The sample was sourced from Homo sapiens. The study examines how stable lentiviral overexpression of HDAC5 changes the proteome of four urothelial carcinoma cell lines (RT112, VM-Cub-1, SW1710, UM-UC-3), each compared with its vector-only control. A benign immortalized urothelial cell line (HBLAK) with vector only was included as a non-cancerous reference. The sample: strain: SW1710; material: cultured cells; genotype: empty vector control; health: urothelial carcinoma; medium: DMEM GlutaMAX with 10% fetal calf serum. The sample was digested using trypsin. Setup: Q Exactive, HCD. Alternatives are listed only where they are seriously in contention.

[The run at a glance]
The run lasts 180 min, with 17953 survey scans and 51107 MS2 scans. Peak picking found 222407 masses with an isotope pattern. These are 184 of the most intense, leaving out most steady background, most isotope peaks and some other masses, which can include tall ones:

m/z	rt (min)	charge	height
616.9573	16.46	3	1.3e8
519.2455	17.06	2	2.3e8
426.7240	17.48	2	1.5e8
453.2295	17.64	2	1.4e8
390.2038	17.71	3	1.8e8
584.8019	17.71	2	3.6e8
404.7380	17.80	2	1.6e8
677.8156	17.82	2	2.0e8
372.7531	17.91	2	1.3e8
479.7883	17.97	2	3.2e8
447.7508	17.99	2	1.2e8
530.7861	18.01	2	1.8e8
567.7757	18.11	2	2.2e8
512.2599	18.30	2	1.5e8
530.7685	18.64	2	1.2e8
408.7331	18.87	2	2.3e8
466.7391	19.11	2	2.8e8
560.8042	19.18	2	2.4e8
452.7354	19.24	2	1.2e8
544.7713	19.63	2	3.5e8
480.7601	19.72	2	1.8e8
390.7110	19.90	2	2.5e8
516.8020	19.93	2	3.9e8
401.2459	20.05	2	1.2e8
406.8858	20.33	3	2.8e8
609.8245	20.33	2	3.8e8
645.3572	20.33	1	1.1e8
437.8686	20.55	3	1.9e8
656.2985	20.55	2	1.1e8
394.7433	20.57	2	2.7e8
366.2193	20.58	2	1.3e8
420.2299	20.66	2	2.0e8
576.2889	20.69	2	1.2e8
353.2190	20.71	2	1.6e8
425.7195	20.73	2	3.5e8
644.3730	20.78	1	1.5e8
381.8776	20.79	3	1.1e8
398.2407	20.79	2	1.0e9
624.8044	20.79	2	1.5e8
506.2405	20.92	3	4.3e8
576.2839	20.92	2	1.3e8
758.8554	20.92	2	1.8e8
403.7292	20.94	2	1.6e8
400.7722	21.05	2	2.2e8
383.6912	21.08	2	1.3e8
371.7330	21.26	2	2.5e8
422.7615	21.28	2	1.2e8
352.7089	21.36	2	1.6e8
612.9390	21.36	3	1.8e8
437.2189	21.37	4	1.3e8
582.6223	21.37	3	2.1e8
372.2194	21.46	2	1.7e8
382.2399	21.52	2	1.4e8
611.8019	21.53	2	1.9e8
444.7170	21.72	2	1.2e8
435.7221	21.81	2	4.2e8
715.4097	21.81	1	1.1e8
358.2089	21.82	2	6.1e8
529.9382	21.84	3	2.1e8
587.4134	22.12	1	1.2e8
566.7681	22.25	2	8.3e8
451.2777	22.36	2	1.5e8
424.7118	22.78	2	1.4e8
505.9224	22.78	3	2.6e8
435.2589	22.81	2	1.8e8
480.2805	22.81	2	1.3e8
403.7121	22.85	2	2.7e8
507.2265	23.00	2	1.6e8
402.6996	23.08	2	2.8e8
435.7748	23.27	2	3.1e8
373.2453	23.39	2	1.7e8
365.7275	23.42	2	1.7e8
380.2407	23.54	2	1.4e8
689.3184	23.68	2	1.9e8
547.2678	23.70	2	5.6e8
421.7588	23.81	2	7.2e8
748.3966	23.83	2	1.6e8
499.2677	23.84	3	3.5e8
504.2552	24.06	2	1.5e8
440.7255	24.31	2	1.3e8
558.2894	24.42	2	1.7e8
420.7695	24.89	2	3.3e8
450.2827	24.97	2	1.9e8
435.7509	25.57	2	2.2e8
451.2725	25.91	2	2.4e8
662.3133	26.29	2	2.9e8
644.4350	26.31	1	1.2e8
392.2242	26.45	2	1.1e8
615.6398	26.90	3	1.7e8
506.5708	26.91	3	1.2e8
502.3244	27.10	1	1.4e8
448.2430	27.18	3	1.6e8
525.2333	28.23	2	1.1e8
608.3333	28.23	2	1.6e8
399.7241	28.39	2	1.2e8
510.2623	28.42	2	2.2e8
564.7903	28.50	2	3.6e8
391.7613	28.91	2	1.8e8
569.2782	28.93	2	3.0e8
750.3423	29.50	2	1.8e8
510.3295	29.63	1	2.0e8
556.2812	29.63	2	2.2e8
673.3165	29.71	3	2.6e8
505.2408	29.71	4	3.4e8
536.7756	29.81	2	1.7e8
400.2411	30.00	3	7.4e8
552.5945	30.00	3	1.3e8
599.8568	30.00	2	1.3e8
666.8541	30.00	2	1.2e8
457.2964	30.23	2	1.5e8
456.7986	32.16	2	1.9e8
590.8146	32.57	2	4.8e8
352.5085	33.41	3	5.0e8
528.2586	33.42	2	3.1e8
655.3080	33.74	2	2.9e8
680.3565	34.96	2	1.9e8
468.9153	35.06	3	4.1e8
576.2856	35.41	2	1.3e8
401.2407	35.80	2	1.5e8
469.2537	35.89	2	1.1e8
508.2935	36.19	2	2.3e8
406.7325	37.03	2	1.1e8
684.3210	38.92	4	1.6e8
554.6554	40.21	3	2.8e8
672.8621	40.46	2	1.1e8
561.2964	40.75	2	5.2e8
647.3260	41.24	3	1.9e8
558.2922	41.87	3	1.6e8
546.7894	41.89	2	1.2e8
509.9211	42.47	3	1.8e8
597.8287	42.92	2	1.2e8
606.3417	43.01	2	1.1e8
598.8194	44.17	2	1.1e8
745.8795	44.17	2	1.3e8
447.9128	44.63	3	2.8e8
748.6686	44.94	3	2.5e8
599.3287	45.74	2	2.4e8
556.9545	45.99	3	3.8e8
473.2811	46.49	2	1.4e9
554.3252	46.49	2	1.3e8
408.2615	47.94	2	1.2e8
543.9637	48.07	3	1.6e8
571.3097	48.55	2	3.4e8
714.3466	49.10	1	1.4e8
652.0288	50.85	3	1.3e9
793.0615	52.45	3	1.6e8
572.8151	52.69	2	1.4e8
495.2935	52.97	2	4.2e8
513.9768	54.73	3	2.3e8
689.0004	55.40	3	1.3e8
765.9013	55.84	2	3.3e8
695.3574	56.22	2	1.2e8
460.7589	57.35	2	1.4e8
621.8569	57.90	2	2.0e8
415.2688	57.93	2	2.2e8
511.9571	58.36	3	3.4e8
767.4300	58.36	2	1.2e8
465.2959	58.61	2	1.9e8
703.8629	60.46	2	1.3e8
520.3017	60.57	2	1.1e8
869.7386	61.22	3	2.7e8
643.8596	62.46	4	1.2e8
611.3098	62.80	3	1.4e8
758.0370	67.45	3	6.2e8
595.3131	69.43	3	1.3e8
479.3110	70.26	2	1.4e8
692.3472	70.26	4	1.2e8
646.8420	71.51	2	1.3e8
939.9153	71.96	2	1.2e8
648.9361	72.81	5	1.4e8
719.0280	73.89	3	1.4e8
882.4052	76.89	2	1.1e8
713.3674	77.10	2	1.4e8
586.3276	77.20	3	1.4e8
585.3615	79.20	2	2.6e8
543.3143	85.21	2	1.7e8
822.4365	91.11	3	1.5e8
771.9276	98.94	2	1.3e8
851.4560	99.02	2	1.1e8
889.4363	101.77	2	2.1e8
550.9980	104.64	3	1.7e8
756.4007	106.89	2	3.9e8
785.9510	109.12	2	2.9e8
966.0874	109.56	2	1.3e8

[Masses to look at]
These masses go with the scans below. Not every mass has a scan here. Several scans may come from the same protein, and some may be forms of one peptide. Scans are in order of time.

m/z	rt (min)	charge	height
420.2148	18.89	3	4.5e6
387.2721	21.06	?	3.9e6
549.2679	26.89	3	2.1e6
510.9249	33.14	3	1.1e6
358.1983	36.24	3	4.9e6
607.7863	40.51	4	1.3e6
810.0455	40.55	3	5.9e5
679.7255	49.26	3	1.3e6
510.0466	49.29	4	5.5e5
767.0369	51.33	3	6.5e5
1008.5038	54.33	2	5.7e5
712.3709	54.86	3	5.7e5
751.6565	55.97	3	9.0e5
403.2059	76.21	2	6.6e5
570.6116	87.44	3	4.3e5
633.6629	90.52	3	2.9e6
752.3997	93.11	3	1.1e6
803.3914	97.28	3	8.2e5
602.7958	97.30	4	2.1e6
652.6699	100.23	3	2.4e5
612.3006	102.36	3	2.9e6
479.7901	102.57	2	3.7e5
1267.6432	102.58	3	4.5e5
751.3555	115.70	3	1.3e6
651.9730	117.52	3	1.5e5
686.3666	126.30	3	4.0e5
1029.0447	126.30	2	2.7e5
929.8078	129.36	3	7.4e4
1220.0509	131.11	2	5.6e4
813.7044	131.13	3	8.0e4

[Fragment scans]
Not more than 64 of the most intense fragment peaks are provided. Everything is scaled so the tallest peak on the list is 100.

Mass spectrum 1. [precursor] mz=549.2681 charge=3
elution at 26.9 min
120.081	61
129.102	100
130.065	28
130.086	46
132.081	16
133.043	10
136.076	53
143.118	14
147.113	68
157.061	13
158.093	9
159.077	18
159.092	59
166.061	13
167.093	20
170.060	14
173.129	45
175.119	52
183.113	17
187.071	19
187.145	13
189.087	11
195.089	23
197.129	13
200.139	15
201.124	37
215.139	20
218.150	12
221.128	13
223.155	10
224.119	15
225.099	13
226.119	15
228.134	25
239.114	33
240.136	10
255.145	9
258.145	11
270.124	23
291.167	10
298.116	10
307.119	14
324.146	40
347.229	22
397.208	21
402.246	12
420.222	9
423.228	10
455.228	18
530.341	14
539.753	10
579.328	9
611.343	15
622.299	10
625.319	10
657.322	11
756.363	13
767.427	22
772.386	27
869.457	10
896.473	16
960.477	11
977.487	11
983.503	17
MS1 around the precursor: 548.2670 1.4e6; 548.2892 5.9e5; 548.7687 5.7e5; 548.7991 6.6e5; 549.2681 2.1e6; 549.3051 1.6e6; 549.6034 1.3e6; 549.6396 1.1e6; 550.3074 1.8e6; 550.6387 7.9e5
Peak identities:
175.12 → y1
402.25 → y3
530.34 → y4
423.23 → y7++
960.48 → y8
158.09 → y1-NH3
657.32 → y11-NH3++
298.12 → b2-H2O
159.09 → imm(W)
What it could be: {"EWQELDDAEKVQR": "very likely, 90%"}

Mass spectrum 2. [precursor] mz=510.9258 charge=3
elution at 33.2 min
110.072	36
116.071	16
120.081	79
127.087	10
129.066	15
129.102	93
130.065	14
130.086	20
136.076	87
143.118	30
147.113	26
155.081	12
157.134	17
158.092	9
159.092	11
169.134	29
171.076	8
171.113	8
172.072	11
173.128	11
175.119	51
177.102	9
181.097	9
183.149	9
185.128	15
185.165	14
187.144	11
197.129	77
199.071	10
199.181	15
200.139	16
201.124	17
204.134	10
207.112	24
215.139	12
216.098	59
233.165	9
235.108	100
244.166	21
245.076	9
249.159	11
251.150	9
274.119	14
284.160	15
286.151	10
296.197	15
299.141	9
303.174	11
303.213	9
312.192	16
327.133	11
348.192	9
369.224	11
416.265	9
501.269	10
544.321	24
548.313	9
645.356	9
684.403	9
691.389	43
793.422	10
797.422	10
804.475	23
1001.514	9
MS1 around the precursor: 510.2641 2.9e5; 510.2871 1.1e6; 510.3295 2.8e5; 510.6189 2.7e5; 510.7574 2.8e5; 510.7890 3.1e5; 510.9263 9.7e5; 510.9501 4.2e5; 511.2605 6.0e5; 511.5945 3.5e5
Peak identities:
175.12 → y1
797.42 → y7
1001.51 → y9
501.27 → y9++
158.09 → y1-NH3
110.07 → imm(H)
120.08 → imm(F)
What it could be: {"VSDEVGFGLEHVSR": "toss-up, 55%"}

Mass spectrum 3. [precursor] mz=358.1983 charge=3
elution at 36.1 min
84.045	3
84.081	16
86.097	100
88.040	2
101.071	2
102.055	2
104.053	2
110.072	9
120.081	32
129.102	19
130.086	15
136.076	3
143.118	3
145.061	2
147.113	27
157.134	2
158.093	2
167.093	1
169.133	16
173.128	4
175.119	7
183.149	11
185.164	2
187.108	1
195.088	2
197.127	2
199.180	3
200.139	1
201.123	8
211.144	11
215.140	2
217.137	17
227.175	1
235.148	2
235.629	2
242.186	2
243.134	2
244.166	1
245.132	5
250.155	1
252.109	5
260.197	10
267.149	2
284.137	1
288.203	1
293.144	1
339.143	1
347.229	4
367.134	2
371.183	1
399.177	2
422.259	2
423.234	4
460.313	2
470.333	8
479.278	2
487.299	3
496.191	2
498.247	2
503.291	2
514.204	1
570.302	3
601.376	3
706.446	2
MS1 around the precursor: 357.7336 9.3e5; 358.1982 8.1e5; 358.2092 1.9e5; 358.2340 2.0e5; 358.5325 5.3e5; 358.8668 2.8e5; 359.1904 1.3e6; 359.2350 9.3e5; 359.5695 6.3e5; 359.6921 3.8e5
Peak identities:
147.11 → y1
260.20 → y2
347.23 → y3
460.31 → y4
706.45 → y6
422.26 → y7++
479.28 → y9++
367.13 → b4
514.20 → b5
129.10 → y1-H2O
130.09 → y1-NH3
242.19 → y2-H2O
496.19 → b5-H2O
88.04 → a1
145.06 → a2
339.14 → a4
167.09 → internal GH-CO
173.13 → internal IS-CO
195.09 → internal GH
201.12 → internal IS
252.11 → internal GGH
399.18 → internal GGHF
84.08 → imm(K-NH3)
86.10 → imm(L/I)
110.07 → imm(H)
120.08 → imm(F)
What it could be: {"N[Deamidated]GGHFVISIK": "near certain, 99%"}

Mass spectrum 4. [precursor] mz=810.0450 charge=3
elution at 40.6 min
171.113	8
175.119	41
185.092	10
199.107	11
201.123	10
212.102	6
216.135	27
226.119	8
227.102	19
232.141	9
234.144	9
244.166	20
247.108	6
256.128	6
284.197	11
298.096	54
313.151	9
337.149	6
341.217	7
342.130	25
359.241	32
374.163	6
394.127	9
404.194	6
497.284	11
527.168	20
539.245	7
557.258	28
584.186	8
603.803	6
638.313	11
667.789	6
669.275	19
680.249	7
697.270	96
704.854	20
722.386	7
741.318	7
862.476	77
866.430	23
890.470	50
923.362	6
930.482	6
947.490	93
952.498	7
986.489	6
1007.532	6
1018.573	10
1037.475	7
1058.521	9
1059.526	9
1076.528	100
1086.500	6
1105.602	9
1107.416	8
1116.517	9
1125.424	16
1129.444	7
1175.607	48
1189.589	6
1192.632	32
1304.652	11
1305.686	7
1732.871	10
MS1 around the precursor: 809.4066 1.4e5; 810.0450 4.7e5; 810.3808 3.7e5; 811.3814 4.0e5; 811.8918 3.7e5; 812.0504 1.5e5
Peak identities:
175.12 → y1
359.24 → y3
722.39 → y6
890.47 → y8
947.49 → y9
1076.53 → y10
1175.61 → y11
866.43 → y16++
298.10 → b2
527.17 → b4
584.19 → b5
697.27 → b6
923.36 → b8
1125.42 → b10
741.32 → b13++
1058.52 → y10-H2O
394.13 → b3-H2O
680.25 → b6-NH3
1107.42 → b10-H2O
667.79 → b12-H2O++
669.28 → a6
171.11 → internal GI
199.11 → internal PE-CO
216.14 → internal SK
226.12 → internal GPA
227.10 → internal PE
342.13 → internal PED
557.26 → internal PEDSK
1059.53 → y10-H2O M+1
What it could be: {"HC[Carbamidomethyl]NN[Deamidated]GIPEDSKVEGPAFTDAIR": "very likely, 95%"}

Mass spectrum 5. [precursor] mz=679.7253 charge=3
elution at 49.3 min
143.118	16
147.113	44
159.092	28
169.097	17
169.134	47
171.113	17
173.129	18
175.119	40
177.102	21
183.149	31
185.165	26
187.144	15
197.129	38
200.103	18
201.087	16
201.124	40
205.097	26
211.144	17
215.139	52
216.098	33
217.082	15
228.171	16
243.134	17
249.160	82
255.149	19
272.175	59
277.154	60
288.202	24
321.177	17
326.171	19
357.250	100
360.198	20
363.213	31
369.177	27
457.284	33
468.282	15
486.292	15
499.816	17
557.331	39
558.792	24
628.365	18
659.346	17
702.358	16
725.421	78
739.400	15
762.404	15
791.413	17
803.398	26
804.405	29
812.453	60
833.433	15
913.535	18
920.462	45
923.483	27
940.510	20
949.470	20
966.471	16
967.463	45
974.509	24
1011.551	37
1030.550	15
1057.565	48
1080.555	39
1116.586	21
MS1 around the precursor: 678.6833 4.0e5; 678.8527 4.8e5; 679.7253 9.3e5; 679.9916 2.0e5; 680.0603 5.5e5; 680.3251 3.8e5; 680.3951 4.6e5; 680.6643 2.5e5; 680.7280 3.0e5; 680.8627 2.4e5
Peak identities:
147.11 → y1
357.25 → y3
486.29 → y4
628.37 → y6
725.42 → y7
363.21 → y7++
812.45 → y8
940.51 → y9
1011.55 → y10
228.17 → b2
557.33 → b5
913.54 → b8
468.28 → y4-H2O
923.48 → y9-NH3
211.14 → b2-NH3
369.18 → internal PAAE
What it could be: {"KVSEIKDILAQSPAAEPLK": "near certain, 99%"}

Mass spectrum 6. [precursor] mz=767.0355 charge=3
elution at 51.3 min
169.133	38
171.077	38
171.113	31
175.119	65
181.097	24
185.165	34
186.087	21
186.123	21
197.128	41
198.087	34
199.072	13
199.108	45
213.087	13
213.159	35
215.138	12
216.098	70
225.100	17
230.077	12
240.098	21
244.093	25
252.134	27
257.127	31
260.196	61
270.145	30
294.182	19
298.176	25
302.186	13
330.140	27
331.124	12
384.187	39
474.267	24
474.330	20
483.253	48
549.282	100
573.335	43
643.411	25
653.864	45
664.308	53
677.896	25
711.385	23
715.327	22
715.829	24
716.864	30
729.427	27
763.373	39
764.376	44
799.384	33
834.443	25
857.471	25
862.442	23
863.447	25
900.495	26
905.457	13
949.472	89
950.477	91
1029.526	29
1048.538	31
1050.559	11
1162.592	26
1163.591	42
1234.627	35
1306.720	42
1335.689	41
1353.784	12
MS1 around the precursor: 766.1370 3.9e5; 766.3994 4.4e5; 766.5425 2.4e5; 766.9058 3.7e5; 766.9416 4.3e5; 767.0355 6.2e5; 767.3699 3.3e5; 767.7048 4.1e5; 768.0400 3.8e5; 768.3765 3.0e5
Peak identities:
260.20 → y2
474.33 → y4
302.19 → y5++
1306.72 → y11
653.86 → y11++
711.39 → y12++
216.10 → b3
198.09 → b3-H2O
What it could be: {"GASSSTNDASDPTTKEFETLIK": "very likely, 90%"}
Likely interfering peptide: VPTANVSVVDLTC[Carbamidomethyl]R, charge 2, m/z 765.90; its peaks: y1 175.12, b2 197.13, b3 298.18, b5 483.25, y4 549.28, y5 664.31, y6 763.37, y7 862.44, y8 949.47, y9 1048.54, y10 1162.59

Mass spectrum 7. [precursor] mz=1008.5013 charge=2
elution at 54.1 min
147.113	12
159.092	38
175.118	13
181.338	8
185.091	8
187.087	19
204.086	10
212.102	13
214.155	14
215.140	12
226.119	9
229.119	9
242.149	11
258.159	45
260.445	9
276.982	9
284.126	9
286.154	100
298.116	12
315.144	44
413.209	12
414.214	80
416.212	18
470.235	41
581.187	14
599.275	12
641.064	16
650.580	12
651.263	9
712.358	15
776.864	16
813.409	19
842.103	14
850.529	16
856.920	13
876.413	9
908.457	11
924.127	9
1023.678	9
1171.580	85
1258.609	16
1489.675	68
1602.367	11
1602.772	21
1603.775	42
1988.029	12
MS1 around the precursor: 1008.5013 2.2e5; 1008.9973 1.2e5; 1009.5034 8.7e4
Peak identities:
147.11 → y1
413.21 → y3
470.24 → y4
599.28 → y5
712.36 → y6
813.41 → y7
1171.58 → y10
1258.61 → y11
1489.68 → y14
1602.77 → y15
286.15 → b2
414.21 → b3
1603.78 → b15
856.92 → y16-H2O++
258.16 → a2
185.09 → internal SP
212.10 → internal PN
214.16 → internal QL-CO
215.14 → internal TL
242.15 → internal QL
315.14 → internal WQ
159.09 → imm(W)
What it could be: {"VWQLGSSSPNFTLEGHEK": "near certain, 99%"}

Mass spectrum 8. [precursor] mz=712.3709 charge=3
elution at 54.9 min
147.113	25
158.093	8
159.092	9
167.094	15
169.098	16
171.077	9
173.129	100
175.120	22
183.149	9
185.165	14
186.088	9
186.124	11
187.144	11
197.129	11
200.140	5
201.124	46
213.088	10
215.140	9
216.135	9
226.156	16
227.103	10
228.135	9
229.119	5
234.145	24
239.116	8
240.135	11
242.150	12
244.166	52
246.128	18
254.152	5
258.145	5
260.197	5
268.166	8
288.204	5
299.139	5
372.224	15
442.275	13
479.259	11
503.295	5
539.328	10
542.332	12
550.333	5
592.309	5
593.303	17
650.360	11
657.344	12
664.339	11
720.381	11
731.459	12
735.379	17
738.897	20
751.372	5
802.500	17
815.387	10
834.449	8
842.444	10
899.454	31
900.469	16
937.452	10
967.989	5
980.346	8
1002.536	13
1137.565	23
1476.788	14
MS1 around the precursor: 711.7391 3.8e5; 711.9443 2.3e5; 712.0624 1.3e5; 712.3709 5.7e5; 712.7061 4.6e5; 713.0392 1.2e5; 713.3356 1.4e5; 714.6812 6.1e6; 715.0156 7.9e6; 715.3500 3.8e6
Peak identities:
147.11 → y1
244.17 → y2
372.22 → y4
542.33 → y6
657.34 → y7
842.44 → y9
899.45 → y10
1476.79 → y17
738.90 → y17++
967.99 → y21++
201.12 → b2
1137.57 → b12
226.16 → y2-H2O
937.45 → b21-H2O++
173.13 → a2
158.09 → internal GQ-CO
169.10 → internal AP
186.09 → internal GQ
228.14 → internal LGG
242.15 → internal LGA
268.17 → internal PLG
479.26 → internal PPLGGG
What it could be: {"SLFSSHPPLGGGVGGQDGLGAPK": "very likely, 90%"}

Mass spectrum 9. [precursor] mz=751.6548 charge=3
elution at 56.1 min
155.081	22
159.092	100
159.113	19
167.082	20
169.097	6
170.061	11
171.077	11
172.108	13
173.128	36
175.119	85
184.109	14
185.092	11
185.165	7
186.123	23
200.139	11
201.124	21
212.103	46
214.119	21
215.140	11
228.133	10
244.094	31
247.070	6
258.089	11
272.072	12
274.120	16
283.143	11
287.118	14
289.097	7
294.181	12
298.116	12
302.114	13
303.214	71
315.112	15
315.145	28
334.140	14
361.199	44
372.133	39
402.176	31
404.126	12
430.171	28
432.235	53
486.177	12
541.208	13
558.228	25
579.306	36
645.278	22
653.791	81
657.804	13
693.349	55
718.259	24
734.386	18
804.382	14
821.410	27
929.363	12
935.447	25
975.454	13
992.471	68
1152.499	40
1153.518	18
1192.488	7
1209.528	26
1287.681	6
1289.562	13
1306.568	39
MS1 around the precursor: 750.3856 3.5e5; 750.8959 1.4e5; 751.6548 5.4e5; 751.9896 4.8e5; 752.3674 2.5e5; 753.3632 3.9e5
Peak identities: none made
What it could be: no reliable match

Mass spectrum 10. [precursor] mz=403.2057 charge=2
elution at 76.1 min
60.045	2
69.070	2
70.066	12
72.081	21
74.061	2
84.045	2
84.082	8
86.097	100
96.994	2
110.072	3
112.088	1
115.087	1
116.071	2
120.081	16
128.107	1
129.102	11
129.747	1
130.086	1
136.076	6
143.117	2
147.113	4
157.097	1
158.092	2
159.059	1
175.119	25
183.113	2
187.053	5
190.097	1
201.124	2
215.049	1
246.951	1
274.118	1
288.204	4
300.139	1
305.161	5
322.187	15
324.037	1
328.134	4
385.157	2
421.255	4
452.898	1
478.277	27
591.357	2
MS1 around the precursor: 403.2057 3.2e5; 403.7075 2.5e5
Peak identities:
175.12 → y1
322.19 → y2
421.26 → y3
478.28 → y4
591.36 → y5
215.05 → b2
328.13 → b3
385.16 → b4
158.09 → y1-NH3
305.16 → y2-NH3
187.05 → a2
300.14 → a3
129.10 → internal GV-CO
157.10 → internal GV
72.08 → imm(V)
86.10 → imm(L/I)
112.09 → imm(R-NH3)
120.08 → imm(F)
What it could be: {"C[Pyro-carbamidomethyl]ALGVFR": "likely, 75%"}

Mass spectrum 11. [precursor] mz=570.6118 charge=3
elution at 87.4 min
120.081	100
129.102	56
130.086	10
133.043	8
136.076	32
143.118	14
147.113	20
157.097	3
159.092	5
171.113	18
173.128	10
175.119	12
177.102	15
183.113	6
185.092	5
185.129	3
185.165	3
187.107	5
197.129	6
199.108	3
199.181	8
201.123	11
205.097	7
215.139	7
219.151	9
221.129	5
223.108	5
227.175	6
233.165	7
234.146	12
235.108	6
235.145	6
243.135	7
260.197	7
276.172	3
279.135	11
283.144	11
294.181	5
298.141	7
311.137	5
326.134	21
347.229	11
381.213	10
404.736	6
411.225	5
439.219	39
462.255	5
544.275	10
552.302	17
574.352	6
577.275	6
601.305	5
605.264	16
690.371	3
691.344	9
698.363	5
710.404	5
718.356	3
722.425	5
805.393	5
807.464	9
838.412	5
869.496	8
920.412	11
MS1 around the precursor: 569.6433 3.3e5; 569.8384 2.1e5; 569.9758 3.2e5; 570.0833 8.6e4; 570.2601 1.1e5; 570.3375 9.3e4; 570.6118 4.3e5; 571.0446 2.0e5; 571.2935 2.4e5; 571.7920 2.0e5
Peak identities:
147.11 → y1
234.15 → y2
381.21 → y3
544.28 → y4
691.34 → y5
605.26 → b5
718.36 → b6
805.39 → b7
920.41 → b8
129.10 → y1-H2O
130.09 → y1-NH3
577.28 → a5
120.08 → imm(F)
136.08 → imm(Y)
What it could be: {"GRDFELSDVFYFSK": "near certain, 99%"}

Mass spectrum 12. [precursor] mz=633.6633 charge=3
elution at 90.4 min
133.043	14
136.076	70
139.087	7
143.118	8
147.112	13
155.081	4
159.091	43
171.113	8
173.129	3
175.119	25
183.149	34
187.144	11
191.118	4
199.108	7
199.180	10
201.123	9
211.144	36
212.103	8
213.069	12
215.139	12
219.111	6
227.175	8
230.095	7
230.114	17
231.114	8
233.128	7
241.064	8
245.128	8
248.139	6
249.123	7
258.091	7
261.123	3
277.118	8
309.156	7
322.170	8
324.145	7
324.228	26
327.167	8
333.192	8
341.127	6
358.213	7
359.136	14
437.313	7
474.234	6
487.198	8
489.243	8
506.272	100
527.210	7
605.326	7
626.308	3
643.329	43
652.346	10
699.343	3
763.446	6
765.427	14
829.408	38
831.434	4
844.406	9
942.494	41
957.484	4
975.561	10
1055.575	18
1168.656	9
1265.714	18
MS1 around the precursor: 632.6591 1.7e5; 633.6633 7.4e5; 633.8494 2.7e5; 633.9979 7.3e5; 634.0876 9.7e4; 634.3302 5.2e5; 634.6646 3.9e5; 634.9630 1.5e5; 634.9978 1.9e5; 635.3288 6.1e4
Peak identities:
175.12 → y1
506.27 → y4
643.33 → y5
322.17 → y5++
829.41 → y6
942.49 → y7
1055.58 → y8
1168.66 → y9
1265.71 → y10
258.09 → b2
359.14 → b3
487.20 → b4
844.41 → b7
957.48 → b8
489.24 → y4-NH3
245.13 → y4-NH3++
626.31 → y5-NH3
341.13 → b3-H2O
133.04 → a1
230.10 → a2
171.11 → internal PT-CO
183.15 → internal PL-CO
199.11 → internal PT
199.18 → internal LI-CO
211.14 → internal PL
212.10 → internal TQ-H2O
227.18 → internal LI
230.11 → internal TQ
233.13 → internal PY-CO
261.12 → internal PY
309.16 → internal PTQ-H2O
324.15 → internal WH
324.23 → internal PLI
327.17 → internal PTQ
358.21 → internal FPL
437.31 → internal PLIL
474.23 → internal PTQF
136.08 → imm(Y)
159.09 → imm(W)
What it could be: {"C[Carbamidomethyl]PTQFPLILWHPYAR": "near certain, 99%"}

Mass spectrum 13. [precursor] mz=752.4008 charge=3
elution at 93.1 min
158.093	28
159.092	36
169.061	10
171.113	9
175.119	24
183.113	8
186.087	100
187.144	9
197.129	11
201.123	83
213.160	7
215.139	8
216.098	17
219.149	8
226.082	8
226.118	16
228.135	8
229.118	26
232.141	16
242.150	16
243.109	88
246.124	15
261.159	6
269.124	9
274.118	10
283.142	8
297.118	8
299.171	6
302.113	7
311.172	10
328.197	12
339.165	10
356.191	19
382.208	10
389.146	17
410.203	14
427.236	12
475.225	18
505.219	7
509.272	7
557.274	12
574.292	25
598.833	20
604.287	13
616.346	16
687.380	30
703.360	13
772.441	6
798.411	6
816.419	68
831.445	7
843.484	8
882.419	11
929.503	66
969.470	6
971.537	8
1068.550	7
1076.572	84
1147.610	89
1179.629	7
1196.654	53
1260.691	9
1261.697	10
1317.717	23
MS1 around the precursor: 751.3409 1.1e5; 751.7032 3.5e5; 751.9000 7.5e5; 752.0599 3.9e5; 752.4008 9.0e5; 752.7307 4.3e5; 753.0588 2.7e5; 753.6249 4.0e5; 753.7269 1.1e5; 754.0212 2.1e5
Peak identities:
616.35 → y5
772.44 → y6
843.48 → y7
971.54 → y8
1196.65 → y10
598.83 → y10++
229.12 → b2
1179.63 → y10-NH3
201.12 → a2
159.09 → imm(W)
What it could be: {"DISWDLTNLPQQARPPFQK at M+1": "likely, 80%"}

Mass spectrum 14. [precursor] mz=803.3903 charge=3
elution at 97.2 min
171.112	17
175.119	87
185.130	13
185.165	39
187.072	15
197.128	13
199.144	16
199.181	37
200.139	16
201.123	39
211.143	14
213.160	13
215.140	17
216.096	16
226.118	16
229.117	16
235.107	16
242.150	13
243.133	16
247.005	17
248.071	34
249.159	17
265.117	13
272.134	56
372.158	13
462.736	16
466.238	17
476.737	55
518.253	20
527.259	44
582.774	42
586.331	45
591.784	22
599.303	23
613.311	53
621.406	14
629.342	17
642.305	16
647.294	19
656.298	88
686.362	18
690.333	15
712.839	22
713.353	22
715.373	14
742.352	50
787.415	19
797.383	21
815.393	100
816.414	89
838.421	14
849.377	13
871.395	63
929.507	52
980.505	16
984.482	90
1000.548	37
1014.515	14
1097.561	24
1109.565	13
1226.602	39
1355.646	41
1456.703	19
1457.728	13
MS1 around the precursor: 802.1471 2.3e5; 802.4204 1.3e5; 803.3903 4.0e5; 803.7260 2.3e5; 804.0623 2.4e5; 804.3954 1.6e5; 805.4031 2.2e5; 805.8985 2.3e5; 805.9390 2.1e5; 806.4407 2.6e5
Peak identities:
175.12 → y1
466.24 → y4
613.31 → y5
742.35 → y6
871.40 → y7
984.48 → y8
1097.56 → y9
1226.60 → y10
1355.65 → y11
1456.70 → y12
797.38 → y13++
272.13 → b2
629.34 → b5
686.36 → b6
815.39 → b7
476.74 → b8++
527.26 → b9++
591.78 → b10++
656.30 → b11++
712.84 → b12++
518.25 → b9-H2O++
582.77 → b10-H2O++
647.29 → b11-H2O++
787.42 → a7
171.11 → internal IG
187.07 → internal GE
215.14 → internal EI-CO
235.11 → internal FS
243.13 → internal EI
What it could be: {"RDPFIGEHTEEILEEFGFSR": "near certain, 99%"}

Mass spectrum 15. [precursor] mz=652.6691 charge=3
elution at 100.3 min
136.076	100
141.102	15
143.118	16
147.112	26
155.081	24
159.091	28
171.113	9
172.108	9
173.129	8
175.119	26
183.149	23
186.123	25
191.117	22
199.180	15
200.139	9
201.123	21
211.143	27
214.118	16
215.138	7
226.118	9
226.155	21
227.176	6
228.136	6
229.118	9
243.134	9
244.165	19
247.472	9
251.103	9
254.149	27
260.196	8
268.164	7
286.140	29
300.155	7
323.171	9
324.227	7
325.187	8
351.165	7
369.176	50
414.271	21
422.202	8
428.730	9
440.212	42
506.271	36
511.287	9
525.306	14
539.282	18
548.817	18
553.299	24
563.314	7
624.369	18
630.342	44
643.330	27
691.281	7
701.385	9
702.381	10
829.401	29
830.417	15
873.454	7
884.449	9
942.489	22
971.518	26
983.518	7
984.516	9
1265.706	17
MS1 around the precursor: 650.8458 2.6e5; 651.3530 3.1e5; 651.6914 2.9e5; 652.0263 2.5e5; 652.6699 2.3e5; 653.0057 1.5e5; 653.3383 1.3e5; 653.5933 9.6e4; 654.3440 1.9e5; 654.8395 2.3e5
Peak identities:
175.12 → y1
506.27 → y4
643.33 → y5
829.40 → y6
942.49 → y7
1265.71 → y10
691.28 → b5
324.23 → internal PLI
136.08 → imm(Y)
159.09 → imm(W)
What it could be: {"[Carbamidomethyl]-C[Carbamidomethyl]PTQFPLILWHPYAR": "long shot, 35%"}

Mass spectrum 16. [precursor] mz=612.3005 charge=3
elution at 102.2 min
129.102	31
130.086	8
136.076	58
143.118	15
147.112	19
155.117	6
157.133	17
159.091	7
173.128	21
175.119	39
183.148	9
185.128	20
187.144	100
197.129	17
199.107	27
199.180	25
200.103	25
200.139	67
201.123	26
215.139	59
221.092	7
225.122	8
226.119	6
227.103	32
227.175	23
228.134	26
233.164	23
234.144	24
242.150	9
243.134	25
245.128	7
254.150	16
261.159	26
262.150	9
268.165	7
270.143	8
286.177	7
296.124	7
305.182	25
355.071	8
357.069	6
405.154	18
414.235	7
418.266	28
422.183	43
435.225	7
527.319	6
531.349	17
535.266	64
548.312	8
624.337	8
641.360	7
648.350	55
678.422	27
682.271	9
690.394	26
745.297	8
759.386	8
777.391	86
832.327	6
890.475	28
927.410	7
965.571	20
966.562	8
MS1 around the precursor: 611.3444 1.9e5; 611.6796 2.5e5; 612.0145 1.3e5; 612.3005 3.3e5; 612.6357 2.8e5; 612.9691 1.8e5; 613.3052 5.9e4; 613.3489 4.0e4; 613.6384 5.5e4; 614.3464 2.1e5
Peak identities:
175.12 → y1
262.15 → y2
422.18 → y3
535.27 → y4
648.35 → y5
777.39 → y6
890.48 → y7
228.13 → b2
745.30 → b7
832.33 → b8
245.13 → y2-NH3
405.15 → y3-NH3
759.39 → y6-H2O
927.41 → b9-H2O
200.14 → a2
What it could be: {"[Carbamidomethyl]-GLGTDEDSLIEIIC[Carbamidomethyl]SR": "likely, 70%"}

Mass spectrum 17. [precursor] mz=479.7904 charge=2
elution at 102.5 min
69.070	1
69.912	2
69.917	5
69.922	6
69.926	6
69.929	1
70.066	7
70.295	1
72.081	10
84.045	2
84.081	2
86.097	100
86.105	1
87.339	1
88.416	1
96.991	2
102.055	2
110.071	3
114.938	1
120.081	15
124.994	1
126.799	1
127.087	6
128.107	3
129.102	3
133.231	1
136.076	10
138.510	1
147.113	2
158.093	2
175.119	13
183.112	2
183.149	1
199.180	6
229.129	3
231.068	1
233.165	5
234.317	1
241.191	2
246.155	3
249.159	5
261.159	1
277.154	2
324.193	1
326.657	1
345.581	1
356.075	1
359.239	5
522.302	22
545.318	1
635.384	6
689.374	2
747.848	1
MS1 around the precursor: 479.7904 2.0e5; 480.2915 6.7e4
Peak identities:
175.12 → y1
246.16 → y2
359.24 → y3
522.30 → y4
635.38 → y5
324.19 → b3
158.09 → y1-NH3
229.13 → y2-NH3
84.05 → a1
183.11 → a2
249.16 → internal IY-CO
277.15 → internal IY
72.08 → imm(V)
86.10 → imm(L/I)
136.08 → imm(Y)
What it could be: {"[Gln->pyro-Glu]-QVLIYLAR": "near certain, 99%"}

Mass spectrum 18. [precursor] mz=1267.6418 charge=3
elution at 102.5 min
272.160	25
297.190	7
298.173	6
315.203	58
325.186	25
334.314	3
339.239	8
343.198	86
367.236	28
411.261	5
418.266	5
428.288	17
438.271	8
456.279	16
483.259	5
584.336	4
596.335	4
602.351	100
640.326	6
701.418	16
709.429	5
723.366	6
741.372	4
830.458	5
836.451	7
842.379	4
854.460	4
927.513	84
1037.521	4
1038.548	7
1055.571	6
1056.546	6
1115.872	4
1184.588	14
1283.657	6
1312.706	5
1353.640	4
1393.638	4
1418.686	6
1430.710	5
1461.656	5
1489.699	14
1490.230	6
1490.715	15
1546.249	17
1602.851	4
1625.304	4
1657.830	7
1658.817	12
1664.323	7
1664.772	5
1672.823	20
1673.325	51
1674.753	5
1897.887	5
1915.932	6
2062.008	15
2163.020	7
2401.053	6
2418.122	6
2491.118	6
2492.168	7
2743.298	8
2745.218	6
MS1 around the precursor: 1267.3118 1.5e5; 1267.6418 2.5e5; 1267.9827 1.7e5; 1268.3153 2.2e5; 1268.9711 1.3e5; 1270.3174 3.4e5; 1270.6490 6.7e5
Peak identities:
418.27 → y4
602.35 → y6
701.42 → y7
830.46 → y8
927.51 → y9
1055.57 → y10
1312.71 → y12
1657.83 → y15
2062.01 → y18
1489.70 → y27++
1546.25 → y28++
1672.82 → y31++
343.20 → b4
456.28 → b5
709.43 → b8
584.34 → y6-H2O
1038.55 → y10-NH3
1897.89 → y17-NH3
1664.32 → y31-NH3++
325.19 → b4-H2O
438.27 → b5-H2O
315.20 → a4
428.29 → a5
272.16 → internal SAI
367.24 → internal LPGV
483.26 → internal EKQP
1673.33 → y31++ M+1
What it could be: {"ASAILPGVLGSETLSNEVFQESEEEKQPEVPSSLAK at M+1": "very likely, 90%"}

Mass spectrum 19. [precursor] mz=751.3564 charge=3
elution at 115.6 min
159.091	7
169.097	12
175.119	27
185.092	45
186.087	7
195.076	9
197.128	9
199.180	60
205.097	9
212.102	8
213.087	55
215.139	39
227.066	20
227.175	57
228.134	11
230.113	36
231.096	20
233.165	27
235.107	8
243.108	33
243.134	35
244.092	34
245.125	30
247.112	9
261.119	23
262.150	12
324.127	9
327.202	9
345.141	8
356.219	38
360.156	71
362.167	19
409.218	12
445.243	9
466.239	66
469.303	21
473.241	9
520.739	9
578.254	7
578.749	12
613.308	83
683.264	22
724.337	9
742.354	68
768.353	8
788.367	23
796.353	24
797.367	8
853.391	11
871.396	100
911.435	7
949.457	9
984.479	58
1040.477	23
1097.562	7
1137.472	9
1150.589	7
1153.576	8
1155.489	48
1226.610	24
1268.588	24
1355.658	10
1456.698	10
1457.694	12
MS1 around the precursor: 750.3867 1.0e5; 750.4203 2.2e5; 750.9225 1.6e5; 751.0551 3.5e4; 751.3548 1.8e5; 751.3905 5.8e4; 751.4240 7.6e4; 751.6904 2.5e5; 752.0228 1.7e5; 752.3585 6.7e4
Relative to scan 14, the neutral mass is about 156.10 Da lighter. The peaks in common include scan 14's y6, y7, y8, y9, y10, y11, y12 and y13++. Moved by the same mass, divided by the ion's charge: scan 14's b5 to 473.24 (b4 here), b11++ to 578.25 (b10++ here).
Peak identities:
175.12 → y1
262.15 → y2
409.22 → y3
466.24 → y4
613.31 → y5
742.35 → y6
871.40 → y7
984.48 → y8
1097.56 → y9
1226.61 → y10
1355.66 → y11
1456.70 → y12
797.37 → y13++
213.09 → b2
360.16 → b3
473.24 → b4
796.35 → b7
1155.49 → b10
578.25 → b10++
1268.59 → b11
245.13 → y2-NH3
724.34 → y6-H2O
853.39 → y7-H2O
788.37 → y13-H2O++
195.08 → b2-H2O
1137.47 → b10-H2O
185.09 → a2
445.24 → a4
199.18 → internal IL-CO
205.10 → internal FG
215.14 → internal EI-CO
227.18 → internal IL
231.10 → internal TE
235.11 → internal FS
243.13 → internal EI
324.13 → internal GEH
356.22 → internal EIL
1457.69 → y12 M+1
What it could be: {"DPFIGEHTEEILEEFGFSR": "near certain, 99%"}

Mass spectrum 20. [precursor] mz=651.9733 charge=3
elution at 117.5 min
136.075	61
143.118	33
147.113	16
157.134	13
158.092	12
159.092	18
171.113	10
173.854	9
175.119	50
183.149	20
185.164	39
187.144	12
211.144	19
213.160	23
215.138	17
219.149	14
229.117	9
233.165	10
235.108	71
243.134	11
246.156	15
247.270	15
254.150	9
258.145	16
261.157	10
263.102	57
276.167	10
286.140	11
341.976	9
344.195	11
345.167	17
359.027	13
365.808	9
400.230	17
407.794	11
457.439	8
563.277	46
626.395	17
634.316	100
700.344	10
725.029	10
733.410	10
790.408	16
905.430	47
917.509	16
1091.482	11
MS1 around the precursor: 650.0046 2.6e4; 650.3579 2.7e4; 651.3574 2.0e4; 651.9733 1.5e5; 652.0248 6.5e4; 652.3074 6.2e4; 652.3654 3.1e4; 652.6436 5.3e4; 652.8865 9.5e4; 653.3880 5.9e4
Peak identities:
175.12 → y1
276.17 → y2
700.34 → y5
1091.48 → y8
263.10 → b2
158.09 → y1-NH3
235.11 → a2
344.20 → internal FVP
136.08 → imm(Y)
What it could be: {"DFVPLYQDFENFYTR": "very likely, 90%"}

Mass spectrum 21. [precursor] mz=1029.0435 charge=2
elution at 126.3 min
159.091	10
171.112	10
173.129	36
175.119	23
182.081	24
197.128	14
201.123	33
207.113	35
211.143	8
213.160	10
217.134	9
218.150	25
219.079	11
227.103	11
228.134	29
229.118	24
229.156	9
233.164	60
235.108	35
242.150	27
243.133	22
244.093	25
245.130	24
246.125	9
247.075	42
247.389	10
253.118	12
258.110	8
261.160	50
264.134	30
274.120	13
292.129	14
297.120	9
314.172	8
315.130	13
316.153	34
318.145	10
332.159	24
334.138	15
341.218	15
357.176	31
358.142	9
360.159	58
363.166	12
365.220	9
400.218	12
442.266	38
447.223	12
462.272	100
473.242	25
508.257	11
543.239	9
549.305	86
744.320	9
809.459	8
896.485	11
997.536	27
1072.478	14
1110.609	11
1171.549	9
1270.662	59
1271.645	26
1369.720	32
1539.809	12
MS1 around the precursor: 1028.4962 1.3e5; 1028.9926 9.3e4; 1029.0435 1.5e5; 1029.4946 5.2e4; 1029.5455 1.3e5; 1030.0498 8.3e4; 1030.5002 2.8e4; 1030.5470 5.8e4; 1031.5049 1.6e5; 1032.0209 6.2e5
Peak identities:
218.15 → y2
365.22 → y3
462.27 → y4
549.31 → y5
809.46 → y7
896.49 → y8
997.54 → y9
1110.61 → y10
1270.66 → y11
1369.72 → y12
1539.81 → y14
261.16 → b2
447.22 → b4
201.12 → y2-NH3
233.16 → a2
242.15 → internal AGL
244.09 → internal DAG
258.11 → internal ADA
315.13 → internal ADAG
332.16 → internal SPF
334.14 → internal FAD
341.22 → internal AGLV
357.18 → internal DAGL
What it could be: {"LFADAGLVC[Carbamidomethyl]ITSFISPFAK": "near certain, 99%"}

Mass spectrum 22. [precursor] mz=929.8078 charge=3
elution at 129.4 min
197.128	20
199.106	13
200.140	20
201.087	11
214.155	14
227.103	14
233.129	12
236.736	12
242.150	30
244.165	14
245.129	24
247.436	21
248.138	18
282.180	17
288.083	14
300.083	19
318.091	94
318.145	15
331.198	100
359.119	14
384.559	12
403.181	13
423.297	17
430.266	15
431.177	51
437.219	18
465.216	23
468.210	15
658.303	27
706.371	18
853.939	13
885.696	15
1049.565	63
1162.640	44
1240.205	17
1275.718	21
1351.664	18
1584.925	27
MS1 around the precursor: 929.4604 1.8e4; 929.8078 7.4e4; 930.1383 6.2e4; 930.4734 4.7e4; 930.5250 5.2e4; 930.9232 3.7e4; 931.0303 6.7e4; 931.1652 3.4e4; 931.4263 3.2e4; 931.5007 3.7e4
Peak identities:
331.20 → y3
430.27 → y4
706.37 → y6
1049.57 → y9
318.09 → b3
431.18 → b4
658.30 → b6
300.08 → b3-H2O
403.18 → a4
197.13 → internal VP
214.16 → internal IQ-CO
242.15 → internal IQ
245.13 → internal PF
318.15 → internal PYG
465.22 → internal PYGF
What it could be: {"DSDIQVPYGFLTVSTNPFVFEVPSK at M+1": "very likely, 90%"}

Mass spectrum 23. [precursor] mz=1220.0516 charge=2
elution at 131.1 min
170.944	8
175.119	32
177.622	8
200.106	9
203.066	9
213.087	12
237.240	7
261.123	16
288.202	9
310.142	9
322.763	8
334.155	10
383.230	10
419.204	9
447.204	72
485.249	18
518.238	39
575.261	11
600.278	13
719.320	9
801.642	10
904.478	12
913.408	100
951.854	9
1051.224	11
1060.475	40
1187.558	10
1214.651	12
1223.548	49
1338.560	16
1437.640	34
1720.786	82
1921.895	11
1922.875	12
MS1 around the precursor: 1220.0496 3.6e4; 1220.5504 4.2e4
Peak identities:
175.12 → y1
485.25 → y3
600.28 → y4
913.41 → y7
1060.48 → y8
1223.55 → y9
1338.56 → y10
1437.64 → y11
1720.79 → y14
1921.90 → y17
261.12 → b2
447.20 → b3
518.24 → b4
575.26 → b5
719.32 → b7
419.20 → a3
334.16 → internal FW
383.23 → internal PSVV
What it could be: {"[Acetyl]-AFWAGGSPSVVDYFPSEDFYR": "near certain, 99%"}

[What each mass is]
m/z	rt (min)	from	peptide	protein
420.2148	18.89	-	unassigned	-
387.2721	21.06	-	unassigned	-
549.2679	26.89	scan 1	EWQELDDAEKVQR	PSMD2
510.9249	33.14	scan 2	VSDEVGFGLEHVSR (uncertain)	PACS1, if the peptide is right
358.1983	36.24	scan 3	N[Deamidated]GGHFVISIK	FBL
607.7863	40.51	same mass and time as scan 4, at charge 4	HC[Carbamidomethyl]NN[Deamidated]GIPEDSKVEGPAFTDAIR	NIBAN2
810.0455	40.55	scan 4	HC[Carbamidomethyl]NN[Deamidated]GIPEDSKVEGPAFTDAIR	NIBAN2
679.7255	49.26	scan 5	KVSEIKDILAQSPAAEPLK	LAMB1
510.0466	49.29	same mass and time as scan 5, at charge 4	KVSEIKDILAQSPAAEPLK	LAMB1
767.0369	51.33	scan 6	GASSSTNDASDPTTKEFETLIK	CPD
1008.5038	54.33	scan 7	VWQLGSSSPNFTLEGHEK	COPB2
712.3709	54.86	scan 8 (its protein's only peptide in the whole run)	SLFSSHPPLGGGVGGQDGLGAPK	KLHL14 (rests on one peptide)
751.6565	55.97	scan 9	unassigned	-
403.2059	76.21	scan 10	C[Pyro-carbamidomethyl]ALGVFR (uncertain)	PSMD2, if the peptide is right
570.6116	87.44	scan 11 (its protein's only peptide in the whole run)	GRDFELSDVFYFSK	GPAT3 (rests on one peptide)
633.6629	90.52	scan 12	C[Carbamidomethyl]PTQFPLILWHPYAR	NIBAN2
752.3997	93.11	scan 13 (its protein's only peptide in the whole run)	DISWDLTNLPQQARPPFQK at M+1 (uncertain)	FUT9, if the peptide is right (rests on one peptide)
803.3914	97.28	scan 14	RDPFIGEHTEEILEEFGFSR	AMACR
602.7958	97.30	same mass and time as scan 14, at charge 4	RDPFIGEHTEEILEEFGFSR	AMACR
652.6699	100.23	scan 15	[Carbamidomethyl]-C[Carbamidomethyl]PTQFPLILWHPYAR (only a guess)	NIBAN2, if the peptide is right
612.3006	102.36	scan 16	[Carbamidomethyl]-GLGTDEDSLIEIIC[Carbamidomethyl]SR (uncertain)	ANXA2 (or a close relative), if the peptide is right
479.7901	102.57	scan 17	[Gln->pyro-Glu]-QVLIYLAR	CPD
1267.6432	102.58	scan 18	ASAILPGVLGSETLSNEVFQESEEEKQPEVPSSLAK at M+1	NIBAN1
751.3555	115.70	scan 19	DPFIGEHTEEILEEFGFSR	AMACR
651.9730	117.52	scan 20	DFVPLYQDFENFYTR	SPTLC3
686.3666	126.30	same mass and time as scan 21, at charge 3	LFADAGLVC[Carbamidomethyl]ITSFISPFAK	PAPSS2
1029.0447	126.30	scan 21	LFADAGLVC[Carbamidomethyl]ITSFISPFAK	PAPSS2
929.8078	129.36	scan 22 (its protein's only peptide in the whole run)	DSDIQVPYGFLTVSTNPFVFEVPSK at M+1	FUT9 (rests on one peptide)
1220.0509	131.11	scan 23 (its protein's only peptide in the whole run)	[Acetyl]-AFWAGGSPSVVDYFPSEDFYR	ATE1 (rests on one peptide)
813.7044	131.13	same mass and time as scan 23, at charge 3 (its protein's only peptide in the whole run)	[Acetyl]-AFWAGGSPSVVDYFPSEDFYR	ATE1 (rests on one peptide)

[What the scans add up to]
- Scans 4 and 12: 2 peptides of Protein Niban 2 (NIBAN2, Q96TA1). These scans cover residues 154-168 and 193-214 of its 746 residues. Scan 15 may belong here too.
- Scans 6 and 17: 2 peptides of Carboxypeptidase D (CPD, O75976). These scans cover residues 147-154 and 886-907 of its 1380 residues.
- Scans 14 and 19: 2 peptides of Alpha-methylacyl-CoA racemase (AMACR, Q9UHK6). These scans cover residues 342-361 of its 382 residues.